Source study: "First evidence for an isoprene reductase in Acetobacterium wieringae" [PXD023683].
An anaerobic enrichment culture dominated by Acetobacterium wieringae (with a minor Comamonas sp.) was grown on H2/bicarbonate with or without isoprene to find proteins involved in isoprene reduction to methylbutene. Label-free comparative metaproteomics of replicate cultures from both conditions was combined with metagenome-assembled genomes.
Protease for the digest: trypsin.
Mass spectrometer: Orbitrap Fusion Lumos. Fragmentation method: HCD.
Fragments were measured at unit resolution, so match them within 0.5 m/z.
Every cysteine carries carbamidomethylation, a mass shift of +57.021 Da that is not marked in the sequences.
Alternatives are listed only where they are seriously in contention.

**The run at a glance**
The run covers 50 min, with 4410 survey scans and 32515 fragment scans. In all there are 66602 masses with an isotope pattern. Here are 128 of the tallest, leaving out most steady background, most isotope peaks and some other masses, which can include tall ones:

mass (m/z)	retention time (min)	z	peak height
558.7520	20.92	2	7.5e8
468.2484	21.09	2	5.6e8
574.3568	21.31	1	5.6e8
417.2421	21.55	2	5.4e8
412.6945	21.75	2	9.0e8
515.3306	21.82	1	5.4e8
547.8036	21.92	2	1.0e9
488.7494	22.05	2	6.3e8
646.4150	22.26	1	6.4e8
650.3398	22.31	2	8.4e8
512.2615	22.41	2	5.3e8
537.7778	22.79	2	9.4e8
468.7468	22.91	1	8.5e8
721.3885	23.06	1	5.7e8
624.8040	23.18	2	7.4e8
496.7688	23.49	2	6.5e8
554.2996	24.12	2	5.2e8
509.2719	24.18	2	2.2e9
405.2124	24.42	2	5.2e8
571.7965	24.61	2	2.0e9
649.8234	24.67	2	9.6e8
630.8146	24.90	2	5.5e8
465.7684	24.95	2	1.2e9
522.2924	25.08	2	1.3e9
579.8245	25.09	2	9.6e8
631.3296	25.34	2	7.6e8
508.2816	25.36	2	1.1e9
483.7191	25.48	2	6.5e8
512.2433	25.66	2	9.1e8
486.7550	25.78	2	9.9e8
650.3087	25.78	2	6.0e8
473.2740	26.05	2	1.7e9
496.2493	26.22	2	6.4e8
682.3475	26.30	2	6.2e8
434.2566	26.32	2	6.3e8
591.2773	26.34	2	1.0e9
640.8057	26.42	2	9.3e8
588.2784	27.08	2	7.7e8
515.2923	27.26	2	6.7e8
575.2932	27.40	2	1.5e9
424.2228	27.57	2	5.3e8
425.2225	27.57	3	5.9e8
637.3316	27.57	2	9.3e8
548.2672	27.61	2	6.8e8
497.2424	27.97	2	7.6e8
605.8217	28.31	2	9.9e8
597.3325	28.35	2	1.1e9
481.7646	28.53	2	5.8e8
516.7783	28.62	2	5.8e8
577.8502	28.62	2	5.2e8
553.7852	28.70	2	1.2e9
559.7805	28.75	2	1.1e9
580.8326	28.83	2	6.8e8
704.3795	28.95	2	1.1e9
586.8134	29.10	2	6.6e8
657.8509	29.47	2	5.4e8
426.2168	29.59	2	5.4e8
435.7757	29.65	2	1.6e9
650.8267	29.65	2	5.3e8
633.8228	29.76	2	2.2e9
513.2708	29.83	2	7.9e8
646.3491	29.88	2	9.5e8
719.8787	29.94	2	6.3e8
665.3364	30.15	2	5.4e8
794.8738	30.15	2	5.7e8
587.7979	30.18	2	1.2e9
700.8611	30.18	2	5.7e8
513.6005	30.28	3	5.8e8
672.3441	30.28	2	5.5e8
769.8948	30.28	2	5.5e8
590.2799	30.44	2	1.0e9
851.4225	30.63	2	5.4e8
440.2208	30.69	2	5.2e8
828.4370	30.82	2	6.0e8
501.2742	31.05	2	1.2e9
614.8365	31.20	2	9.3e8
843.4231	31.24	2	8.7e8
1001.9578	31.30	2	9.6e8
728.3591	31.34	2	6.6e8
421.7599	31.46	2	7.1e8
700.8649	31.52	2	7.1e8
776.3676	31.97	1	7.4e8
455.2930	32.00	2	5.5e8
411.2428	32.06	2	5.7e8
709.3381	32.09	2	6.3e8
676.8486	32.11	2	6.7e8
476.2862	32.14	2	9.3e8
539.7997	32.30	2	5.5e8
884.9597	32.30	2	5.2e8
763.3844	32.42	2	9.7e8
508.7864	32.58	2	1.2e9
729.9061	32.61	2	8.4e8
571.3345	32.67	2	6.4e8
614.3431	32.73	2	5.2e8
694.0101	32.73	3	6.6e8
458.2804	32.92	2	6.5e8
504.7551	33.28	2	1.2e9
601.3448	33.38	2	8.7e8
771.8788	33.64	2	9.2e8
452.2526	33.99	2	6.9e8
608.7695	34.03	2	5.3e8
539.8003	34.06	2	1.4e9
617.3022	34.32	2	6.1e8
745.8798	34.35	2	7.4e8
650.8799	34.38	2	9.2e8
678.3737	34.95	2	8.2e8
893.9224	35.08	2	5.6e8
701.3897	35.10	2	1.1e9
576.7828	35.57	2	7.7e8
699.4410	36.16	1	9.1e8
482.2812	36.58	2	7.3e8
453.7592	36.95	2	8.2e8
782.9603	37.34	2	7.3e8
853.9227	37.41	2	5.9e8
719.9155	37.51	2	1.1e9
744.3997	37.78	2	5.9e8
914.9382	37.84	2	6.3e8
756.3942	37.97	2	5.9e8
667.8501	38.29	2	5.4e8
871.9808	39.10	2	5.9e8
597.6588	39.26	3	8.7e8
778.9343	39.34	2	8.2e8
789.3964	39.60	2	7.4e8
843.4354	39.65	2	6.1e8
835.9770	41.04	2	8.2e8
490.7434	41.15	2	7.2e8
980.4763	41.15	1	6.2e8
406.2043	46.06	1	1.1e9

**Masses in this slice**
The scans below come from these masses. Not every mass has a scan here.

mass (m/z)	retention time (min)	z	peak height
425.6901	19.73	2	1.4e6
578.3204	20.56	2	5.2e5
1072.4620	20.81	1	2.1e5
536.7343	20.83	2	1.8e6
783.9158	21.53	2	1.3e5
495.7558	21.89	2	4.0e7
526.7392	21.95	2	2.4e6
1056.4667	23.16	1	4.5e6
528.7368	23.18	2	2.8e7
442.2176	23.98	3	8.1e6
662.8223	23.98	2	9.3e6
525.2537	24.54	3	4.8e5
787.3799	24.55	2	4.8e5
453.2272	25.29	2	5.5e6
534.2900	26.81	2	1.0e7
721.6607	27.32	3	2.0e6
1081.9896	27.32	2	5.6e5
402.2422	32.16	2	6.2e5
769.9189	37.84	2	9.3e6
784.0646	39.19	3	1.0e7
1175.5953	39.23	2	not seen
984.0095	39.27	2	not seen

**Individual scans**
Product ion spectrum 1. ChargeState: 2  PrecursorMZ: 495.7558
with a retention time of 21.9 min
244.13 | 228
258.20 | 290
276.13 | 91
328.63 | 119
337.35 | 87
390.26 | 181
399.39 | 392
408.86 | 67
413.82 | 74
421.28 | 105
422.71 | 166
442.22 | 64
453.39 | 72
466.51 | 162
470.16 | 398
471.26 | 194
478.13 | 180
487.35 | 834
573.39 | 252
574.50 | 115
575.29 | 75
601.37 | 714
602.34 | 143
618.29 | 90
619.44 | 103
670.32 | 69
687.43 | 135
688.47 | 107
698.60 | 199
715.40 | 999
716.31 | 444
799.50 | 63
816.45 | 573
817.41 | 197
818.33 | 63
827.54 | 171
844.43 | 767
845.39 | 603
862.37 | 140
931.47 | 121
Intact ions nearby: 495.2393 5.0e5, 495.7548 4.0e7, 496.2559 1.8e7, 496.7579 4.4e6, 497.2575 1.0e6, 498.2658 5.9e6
Candidates:
- RIEAMNEK: 98%
Matched peaks: 258.20 y2-H2O | 276.13 y2 | 390.26 y3 | 399.39 b3 | 408.86 y7-H2O^2 | 413.82 b7-H2O^2 | 422.71 b7^2 | 453.39 b4-NH3 | 573.39 a5 | 601.37 b5 | 602.34 b5 M+1 | 687.43 a6 | 715.40 b6 | 716.31 b6 M+1 | 844.43 b7

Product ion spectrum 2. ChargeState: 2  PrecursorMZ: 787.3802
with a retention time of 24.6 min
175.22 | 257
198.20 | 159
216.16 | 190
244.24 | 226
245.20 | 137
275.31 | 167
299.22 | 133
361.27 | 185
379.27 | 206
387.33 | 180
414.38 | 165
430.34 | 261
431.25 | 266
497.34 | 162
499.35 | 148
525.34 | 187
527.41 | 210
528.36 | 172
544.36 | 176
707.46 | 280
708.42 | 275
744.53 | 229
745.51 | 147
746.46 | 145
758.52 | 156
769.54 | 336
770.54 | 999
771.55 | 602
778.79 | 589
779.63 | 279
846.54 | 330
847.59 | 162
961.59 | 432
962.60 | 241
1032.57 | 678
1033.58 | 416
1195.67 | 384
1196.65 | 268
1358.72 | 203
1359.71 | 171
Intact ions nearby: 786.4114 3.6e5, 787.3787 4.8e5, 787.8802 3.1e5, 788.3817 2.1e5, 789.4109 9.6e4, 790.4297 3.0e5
Candidates:
- QSYYADTENNIKK: 99%
Matched peaks: 198.20 b2-H2O | 216.16 b2 | 275.31 y2 | 361.27 b3-H2O | 379.27 b3 | 525.34 b4-NH3 | 745.51 y6 | 778.79 precursor-H2O^2 | 846.54 y7 | 847.59 y7 M+1 | 961.59 y8 | 962.60 y8 M+1 | 1032.57 y9 | 1033.58 y9 M+1 | 1195.67 y10 | 1196.65 y10 M+1 | 1358.72 y11 | 1359.71 y11 M+1

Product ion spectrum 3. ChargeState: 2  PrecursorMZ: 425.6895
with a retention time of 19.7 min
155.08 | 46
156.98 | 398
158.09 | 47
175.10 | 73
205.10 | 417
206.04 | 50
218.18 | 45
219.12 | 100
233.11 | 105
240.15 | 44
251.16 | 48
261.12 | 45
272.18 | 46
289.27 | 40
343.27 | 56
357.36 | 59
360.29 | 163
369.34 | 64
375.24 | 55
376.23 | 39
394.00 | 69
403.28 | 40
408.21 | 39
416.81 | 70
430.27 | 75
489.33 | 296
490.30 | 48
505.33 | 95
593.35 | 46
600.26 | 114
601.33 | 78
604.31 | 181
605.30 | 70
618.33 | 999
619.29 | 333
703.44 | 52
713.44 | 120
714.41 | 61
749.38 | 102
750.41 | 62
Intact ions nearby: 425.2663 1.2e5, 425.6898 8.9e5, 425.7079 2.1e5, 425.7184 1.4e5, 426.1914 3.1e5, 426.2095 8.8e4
Candidates:
- TMEEANR: 98%
Matched peaks: 175.10 y1 | 205.10 a2 | 233.11 b2 | 272.18 y2-NH3 | 289.27 y2 | 343.27 y3-NH3 | 360.29 y3 | 375.24 y6^2 | 416.81 precursor-H2O^2 | 489.33 y4 | 490.30 y4 M+1 | 600.26 y5-H2O | 618.33 y5 | 619.29 y5 M+1 | 749.38 y6 | 750.41 y6 M+1

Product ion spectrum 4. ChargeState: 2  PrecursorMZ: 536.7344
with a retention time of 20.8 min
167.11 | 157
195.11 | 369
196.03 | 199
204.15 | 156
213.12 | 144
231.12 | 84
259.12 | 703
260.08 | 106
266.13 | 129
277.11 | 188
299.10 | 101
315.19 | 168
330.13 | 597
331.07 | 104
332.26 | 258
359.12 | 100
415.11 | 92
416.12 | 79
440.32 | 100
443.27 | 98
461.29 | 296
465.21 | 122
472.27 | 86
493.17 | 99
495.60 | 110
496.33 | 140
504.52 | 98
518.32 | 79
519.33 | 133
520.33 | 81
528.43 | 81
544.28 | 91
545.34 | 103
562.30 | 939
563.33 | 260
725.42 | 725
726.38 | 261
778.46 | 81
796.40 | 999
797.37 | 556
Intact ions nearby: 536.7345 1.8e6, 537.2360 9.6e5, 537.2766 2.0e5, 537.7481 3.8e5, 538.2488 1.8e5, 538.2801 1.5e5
Candidates:
- EM[+15.9949]AYTEQGK: 99%
Matched peaks: 204.15 y2 | 231.12 y4^2 | 259.12 b2-H2O | 277.11 b2 | 315.19 y3-NH3 | 330.13 b3-H2O | 332.26 y3 | 443.27 y4-H2O | 461.29 y4 | 472.27 y8^2 | 493.17 b4-H2O | 544.28 y5-H2O | 562.30 y5 | 563.33 y5 M+1 | 725.42 y6 | 726.38 y6 M+1 | 796.40 y7 | 797.37 y7 M+1

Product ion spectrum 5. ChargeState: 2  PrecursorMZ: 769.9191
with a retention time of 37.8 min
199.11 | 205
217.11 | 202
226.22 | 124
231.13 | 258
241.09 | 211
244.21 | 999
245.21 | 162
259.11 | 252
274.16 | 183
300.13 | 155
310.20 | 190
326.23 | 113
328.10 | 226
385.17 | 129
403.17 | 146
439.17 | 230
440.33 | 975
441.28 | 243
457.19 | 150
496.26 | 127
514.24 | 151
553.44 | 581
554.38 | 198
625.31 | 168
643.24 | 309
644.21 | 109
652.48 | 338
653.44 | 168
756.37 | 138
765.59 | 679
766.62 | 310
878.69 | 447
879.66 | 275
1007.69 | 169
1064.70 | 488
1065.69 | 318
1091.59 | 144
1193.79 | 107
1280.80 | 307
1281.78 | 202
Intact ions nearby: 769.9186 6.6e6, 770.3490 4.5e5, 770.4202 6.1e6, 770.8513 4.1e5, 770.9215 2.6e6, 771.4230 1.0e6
Candidates:
- EESEGEILVLPVPK: 99%
Matched peaks: 226.22 y2-H2O | 231.13 a2 | 241.09 b2-H2O | 244.21 y2 | 259.11 b2 | 326.23 y3-NH3 | 328.10 b3-H2O | 440.33 y4 | 441.28 y4 M+1 | 457.19 b4-H2O | 514.24 b5-H2O | 553.44 y5 | 554.38 y5 M+1 | 643.24 b6-H2O | 644.21 b6-H2O M+1 | 652.48 y6 | 653.44 y6 M+1 | 756.37 b7-H2O | 765.59 y7 | 766.62 y7 M+1 | 878.69 y8 | 879.66 y8 M+1 | 1007.69 y9 | 1064.70 y10 | 1065.69 y10 M+1 | 1193.79 y11 | 1280.80 y12 | 1281.78 y12 M+1

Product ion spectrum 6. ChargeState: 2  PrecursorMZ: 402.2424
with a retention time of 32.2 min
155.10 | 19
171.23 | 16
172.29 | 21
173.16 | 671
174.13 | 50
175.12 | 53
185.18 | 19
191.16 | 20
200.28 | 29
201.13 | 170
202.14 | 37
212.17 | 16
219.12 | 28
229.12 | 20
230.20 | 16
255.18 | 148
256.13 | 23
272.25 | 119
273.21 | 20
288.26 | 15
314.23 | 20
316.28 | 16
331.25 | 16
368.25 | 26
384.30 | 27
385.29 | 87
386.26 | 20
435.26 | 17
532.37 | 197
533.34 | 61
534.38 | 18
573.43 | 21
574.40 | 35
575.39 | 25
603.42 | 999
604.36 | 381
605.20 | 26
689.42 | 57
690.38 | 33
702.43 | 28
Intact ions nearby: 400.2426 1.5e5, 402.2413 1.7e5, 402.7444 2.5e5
Candidates:
- TVAFLPR: 99%
Matched peaks: 173.16 a2 | 175.12 y1 | 201.13 b2 | 255.18 y2-NH3 or b3-NH3 | 272.25 y2 or b3 | 368.25 y3-NH3 | 385.29 y3 | 386.26 y3 M+1 | 532.37 y4 or b5 | 603.42 y5 | 604.36 y5 M+1 | 702.43 y6

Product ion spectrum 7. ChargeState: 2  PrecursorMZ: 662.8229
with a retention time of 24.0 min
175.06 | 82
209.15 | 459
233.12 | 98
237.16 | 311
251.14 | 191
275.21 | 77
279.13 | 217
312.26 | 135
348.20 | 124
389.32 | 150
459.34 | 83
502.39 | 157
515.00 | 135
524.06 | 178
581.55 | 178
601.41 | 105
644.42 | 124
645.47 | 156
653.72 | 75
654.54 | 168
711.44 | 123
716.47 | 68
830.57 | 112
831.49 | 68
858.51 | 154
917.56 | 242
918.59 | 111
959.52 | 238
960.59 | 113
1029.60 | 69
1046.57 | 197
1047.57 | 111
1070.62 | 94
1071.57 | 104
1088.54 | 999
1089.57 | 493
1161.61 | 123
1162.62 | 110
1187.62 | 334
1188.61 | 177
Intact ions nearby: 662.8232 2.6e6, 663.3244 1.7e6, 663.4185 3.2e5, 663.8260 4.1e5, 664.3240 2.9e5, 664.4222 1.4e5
Candidates:
- HVETFGNVEHR: 99%
Matched peaks: 175.06 y1 | 209.15 a2 | 237.16 b2 | 312.26 y2 | 348.20 b3-H2O | 653.72 precursor-H2O^2 | 711.44 y6 | 858.51 y7 | 959.52 y8 | 960.59 y8 M+1 | 1070.62 y9-H2O | 1071.57 y9-NH3 | 1088.54 y9 | 1089.57 y9 M+1 | 1187.62 y10 | 1188.61 y10 M+1

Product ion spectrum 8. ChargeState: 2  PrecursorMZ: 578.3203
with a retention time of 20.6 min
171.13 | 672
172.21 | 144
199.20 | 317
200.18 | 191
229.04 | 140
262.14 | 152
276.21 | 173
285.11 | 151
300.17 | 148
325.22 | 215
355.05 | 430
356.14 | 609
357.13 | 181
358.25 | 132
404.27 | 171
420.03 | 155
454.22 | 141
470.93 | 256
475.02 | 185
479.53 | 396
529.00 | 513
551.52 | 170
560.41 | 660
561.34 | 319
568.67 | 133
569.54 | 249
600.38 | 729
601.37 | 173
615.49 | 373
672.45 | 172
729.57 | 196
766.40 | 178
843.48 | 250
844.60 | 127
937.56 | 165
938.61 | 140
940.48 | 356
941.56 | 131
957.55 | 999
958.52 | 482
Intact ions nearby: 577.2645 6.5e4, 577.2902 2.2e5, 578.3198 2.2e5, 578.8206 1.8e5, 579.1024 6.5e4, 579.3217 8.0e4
Candidates:
- VVNNEPVKEK: 99%
Matched peaks: 171.13 a2 | 199.20 b2 | 276.21 y2 | 285.11 a3 | 404.27 y3 | 479.53 y8^2 | 529.00 y9^2 | 569.54 precursor-H2O^2 | 600.38 y5 | 601.37 y5 M+1 | 729.57 y6 | 843.48 y7 | 844.60 y7 M+1 | 940.48 y8-NH3 | 941.56 y8-NH3 M+1 | 957.55 y8 | 958.52 y8 M+1

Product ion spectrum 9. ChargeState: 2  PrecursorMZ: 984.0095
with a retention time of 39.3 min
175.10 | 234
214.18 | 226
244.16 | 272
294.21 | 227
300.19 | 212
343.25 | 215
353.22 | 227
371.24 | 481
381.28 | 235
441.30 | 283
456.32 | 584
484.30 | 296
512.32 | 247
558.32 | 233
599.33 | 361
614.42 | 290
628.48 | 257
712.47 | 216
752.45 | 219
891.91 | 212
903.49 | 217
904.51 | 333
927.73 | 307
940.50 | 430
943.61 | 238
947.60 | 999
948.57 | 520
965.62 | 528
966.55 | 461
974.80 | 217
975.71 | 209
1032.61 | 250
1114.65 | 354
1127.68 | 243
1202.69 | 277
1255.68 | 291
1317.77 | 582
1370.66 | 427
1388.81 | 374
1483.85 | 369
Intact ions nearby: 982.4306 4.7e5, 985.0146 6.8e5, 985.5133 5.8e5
Candidates:
- IAGEILDKDDNALSAFFK: 99%
Matched peaks: 214.18 a3 | 294.21 y2 | 343.25 a4 | 353.22 b4-H2O | 371.24 b4 | 441.30 y3 | 456.32 a5 | 484.30 b5 | 512.32 y4 | 599.33 y5 | 628.48 y11^2 or b12^2 | 712.47 y6 or b7 | 891.91 y16^2 | 927.73 y17^2 | 974.80 precursor-H2O^2 | 1127.68 y10 | 1255.68 y11 or b12 | 1370.66 y12 | 1483.85 y13

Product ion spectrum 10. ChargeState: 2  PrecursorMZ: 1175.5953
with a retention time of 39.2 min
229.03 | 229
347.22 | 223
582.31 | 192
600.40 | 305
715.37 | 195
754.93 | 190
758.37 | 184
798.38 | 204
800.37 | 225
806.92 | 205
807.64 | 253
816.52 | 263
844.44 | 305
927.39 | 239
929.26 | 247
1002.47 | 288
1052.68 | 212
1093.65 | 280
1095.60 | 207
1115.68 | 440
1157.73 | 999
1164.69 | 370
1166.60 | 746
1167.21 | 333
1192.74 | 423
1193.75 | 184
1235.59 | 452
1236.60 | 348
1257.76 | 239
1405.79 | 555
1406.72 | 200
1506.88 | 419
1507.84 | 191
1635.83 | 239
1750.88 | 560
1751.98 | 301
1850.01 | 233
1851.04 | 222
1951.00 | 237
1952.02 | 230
Candidates:
- KDGVTVDETGIAANATSMLESLK: 99%
Matched peaks: 347.22 y3 | 582.31 b6-H2O | 600.40 b6 | 715.37 b7 | 806.92 b17-H2O^2 | 807.64 y7 or b17-NH3^2 | 816.52 a8 | 844.44 b8 | 927.39 b9-H2O | 1002.47 b10 | 1093.65 y10 | 1115.68 b11 | 1164.69 y11 | 1166.60 precursor-H2O^2 | 1235.59 y12 | 1236.60 y12 M+1 | 1257.76 b13 | 1405.79 y14 | 1406.72 y14 M+1 | 1506.88 y15 | 1507.84 y15 M+1 | 1635.83 y16 | 1750.88 y17 | 1751.98 y17 M+1 | 1850.01 y18 | 1851.04 y18 M+1 | 1951.00 y19 | 1952.02 y19 M+1

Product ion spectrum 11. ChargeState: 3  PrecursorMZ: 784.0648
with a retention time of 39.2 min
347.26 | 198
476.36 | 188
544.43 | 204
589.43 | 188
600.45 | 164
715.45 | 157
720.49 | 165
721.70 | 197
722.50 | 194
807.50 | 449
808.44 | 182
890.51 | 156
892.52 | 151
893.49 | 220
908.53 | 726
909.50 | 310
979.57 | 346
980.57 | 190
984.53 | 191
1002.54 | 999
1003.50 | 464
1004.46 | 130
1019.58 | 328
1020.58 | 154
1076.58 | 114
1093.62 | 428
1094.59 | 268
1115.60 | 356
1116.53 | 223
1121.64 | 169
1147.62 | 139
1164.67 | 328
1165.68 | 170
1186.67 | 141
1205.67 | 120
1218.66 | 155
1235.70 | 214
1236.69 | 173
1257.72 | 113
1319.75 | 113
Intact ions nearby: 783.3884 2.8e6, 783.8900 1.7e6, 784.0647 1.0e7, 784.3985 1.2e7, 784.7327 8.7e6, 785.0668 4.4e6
Same neutral mass as scan 10, in a different charge state and at about the same time. Shared peaks include scan 10's b6, b7, b11, b13, y3, y10, y11 and y12.
Candidates:
- KDGVTVDETGIAANATSMLESLK: 99%
Matched peaks: 347.26 y3 | 476.36 y4 | 589.43 y5 | 600.45 b6 | 715.45 b7 | 720.49 y6 | 807.50 y7 | 808.44 y7 M+1 | 890.51 y8-H2O | 908.53 y8 | 909.50 y8 M+1 | 979.57 y9 | 980.57 y9 M+1 | 984.53 b10-H2O | 1002.54 b10 or b20^2 | 1076.58 y10-NH3 | 1093.62 y10 | 1094.59 y10 M+1 | 1115.60 b11 | 1116.53 b11 M+1 | 1147.62 y11-NH3 | 1164.67 y11 | 1165.68 y11 M+1 | 1186.67 b12 | 1218.66 y12-NH3 | 1235.70 y12 | 1236.69 y12 M+1 | 1257.72 b13

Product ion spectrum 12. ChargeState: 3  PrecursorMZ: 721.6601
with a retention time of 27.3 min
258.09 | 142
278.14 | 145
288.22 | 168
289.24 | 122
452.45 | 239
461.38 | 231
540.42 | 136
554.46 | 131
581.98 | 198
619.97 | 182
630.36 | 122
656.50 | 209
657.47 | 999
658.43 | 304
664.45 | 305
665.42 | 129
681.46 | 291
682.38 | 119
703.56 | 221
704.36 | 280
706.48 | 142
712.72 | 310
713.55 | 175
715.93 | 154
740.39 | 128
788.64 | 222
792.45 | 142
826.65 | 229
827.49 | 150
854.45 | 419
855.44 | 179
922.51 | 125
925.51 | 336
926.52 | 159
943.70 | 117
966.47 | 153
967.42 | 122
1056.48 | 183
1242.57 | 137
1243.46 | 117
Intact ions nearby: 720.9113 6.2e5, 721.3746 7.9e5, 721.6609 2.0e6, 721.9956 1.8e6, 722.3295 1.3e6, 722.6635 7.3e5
Candidates:
- YRETNKEGEMAGGPMYAMK: 99%
Matched peaks: 278.14 y2 | 461.38 b7^2 | 554.46 b9^2 | 619.97 b10^2 | 664.45 b5 | 665.42 b5 M+1 | 703.56 b13-H2O^2 | 712.72 b13^2 | 715.93 precursor-H2O^3 | 740.39 y6 | 792.45 b6 | 826.65 b15^2 | 854.45 y8 | 855.44 y8 M+1 | 922.51 y17^2 | 925.51 y9 | 926.52 y9 M+1 | 943.70 b17^2 | 1056.48 y10 | 1242.57 y12 | 1243.46 y12 M+1

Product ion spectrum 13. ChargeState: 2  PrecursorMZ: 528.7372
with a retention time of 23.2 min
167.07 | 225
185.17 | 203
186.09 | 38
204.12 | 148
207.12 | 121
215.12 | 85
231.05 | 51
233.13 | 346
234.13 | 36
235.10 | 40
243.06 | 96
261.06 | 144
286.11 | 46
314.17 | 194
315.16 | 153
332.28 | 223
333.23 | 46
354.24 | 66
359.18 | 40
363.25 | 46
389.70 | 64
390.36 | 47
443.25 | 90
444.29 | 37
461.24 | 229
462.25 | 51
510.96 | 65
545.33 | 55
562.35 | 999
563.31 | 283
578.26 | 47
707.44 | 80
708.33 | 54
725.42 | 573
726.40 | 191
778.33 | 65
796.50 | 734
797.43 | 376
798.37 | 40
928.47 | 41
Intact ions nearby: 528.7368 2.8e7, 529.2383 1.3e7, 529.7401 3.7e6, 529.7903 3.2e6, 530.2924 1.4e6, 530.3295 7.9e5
Against scan 4, the neutral mass is about 15.99 Da lighter. Recurring here: that scan's y2, y4, y5, y6 and y7. Shifted by that mass: scan 4's b2 to 261.06.
Candidates:
- EMAYTEQGK: 99%
Matched peaks: 204.12 y2 | 233.13 a2 | 243.06 b2-H2O | 261.06 b2 | 314.17 b3-H2O or y3-H2O | 332.28 y3 or b3 | 363.25 y6^2 | 443.25 y4-H2O | 461.24 y4 | 462.25 y4 M+1 | 545.33 y5-NH3 | 562.35 y5 | 563.31 y5 M+1 | 578.26 b5-H2O | 725.42 y6 | 726.40 y6 M+1 | 778.33 y7-H2O | 796.50 y7 | 797.43 y7 M+1

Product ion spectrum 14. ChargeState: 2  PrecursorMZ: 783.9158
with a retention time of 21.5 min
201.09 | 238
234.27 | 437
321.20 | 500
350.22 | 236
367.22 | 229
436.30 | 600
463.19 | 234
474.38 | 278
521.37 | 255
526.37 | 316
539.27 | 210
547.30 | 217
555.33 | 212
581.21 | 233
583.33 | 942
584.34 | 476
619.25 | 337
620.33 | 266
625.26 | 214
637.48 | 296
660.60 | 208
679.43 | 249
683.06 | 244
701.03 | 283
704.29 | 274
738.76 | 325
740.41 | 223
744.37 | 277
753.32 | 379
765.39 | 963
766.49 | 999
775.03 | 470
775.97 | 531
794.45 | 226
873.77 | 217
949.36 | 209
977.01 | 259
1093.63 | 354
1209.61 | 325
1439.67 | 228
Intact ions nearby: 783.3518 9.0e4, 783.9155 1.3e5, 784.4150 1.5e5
Candidates:
- KTEN[+0.9840]GIEVRPTHGK: 30%
Matched peaks: 474.38 b4 | 521.37 y5-H2O | 539.27 y5 | 547.30 y10^2 | 660.60 y12-H2O^2 | 775.03 precursor-H2O^2 | 794.45 y7 | 1093.63 y10 | 1209.61 b11-NH3

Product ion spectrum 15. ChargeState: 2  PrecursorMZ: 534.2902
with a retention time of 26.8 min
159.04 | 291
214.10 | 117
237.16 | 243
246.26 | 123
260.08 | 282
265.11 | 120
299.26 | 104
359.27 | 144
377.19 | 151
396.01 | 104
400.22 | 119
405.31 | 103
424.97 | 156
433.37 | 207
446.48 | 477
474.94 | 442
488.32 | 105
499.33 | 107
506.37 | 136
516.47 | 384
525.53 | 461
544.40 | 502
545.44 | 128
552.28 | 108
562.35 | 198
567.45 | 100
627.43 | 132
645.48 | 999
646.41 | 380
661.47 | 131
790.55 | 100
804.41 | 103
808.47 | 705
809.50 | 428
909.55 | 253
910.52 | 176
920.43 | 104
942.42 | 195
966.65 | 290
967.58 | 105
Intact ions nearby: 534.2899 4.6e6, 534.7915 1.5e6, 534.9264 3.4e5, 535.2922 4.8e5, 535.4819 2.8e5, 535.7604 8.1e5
Candidates:
- TGTYTGQLVK: 98%
Matched peaks: 159.04 b2 | 246.26 y2 | 260.08 b3 | 359.27 y3 | 446.48 y8-H2O^2 | 474.94 y9-H2O^2 | 525.53 precursor-H2O^2 | 544.40 y5 | 545.44 y5 M+1 | 627.43 y6-H2O | 645.48 y6 | 646.41 y6 M+1 | 804.41 b8-H2O | 808.47 y7 | 809.50 y7 M+1 | 909.55 y8 | 910.52 y8 M+1 | 966.65 y9 | 967.58 y9 M+1

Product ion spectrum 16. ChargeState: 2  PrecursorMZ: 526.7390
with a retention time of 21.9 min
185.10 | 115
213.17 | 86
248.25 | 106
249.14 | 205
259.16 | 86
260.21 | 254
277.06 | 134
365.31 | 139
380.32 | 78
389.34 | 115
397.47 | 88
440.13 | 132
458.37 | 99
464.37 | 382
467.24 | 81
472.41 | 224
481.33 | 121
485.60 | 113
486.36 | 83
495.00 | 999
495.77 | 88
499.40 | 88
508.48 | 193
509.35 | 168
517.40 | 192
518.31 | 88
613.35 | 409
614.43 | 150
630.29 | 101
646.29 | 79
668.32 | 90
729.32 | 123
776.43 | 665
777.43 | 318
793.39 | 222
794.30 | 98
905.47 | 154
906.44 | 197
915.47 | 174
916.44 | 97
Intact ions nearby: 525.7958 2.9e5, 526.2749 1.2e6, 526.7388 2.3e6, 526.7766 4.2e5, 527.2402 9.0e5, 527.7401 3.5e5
Candidates:
- M[+15.9949]EYSHEIK: 99%
Matched peaks: 249.14 a2 | 259.16 b2-H2O | 260.21 y2 | 277.06 b2 | 389.34 y3 | 440.13 b3 | 613.35 y5 | 614.43 y5 M+1 | 646.29 b5-H2O | 776.43 y6 | 777.43 y6 M+1 | 793.39 b6 | 794.30 b6 M+1 | 905.47 y7 | 906.44 b7

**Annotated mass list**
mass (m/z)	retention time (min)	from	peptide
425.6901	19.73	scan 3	TMEEANR
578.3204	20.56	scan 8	VVNNEPVKEK
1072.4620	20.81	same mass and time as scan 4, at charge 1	EM[+15.9949]AYTEQGK
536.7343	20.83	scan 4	EM[+15.9949]AYTEQGK
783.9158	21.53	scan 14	KTEN[+0.9840]GIEVRPTHGK (only a guess)
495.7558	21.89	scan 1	RIEAMNEK
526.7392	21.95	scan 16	M[+15.9949]EYSHEIK
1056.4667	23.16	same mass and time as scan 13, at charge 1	EMAYTEQGK
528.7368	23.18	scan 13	EMAYTEQGK
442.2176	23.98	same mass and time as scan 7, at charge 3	HVETFGNVEHR
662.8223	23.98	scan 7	HVETFGNVEHR
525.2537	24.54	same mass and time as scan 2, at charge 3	QSYYADTENNIKK
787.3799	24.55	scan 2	QSYYADTENNIKK
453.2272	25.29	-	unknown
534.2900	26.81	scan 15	TGTYTGQLVK
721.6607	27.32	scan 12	YRETNKEGEMAGGPMYAMK
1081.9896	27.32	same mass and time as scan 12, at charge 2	YRETNKEGEMAGGPMYAMK
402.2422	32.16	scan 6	TVAFLPR
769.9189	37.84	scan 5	EESEGEILVLPVPK
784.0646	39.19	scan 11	KDGVTVDETGIAANATSMLESLK
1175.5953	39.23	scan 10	KDGVTVDETGIAANATSMLESLK
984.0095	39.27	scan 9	IAGEILDKDDNALSAFFK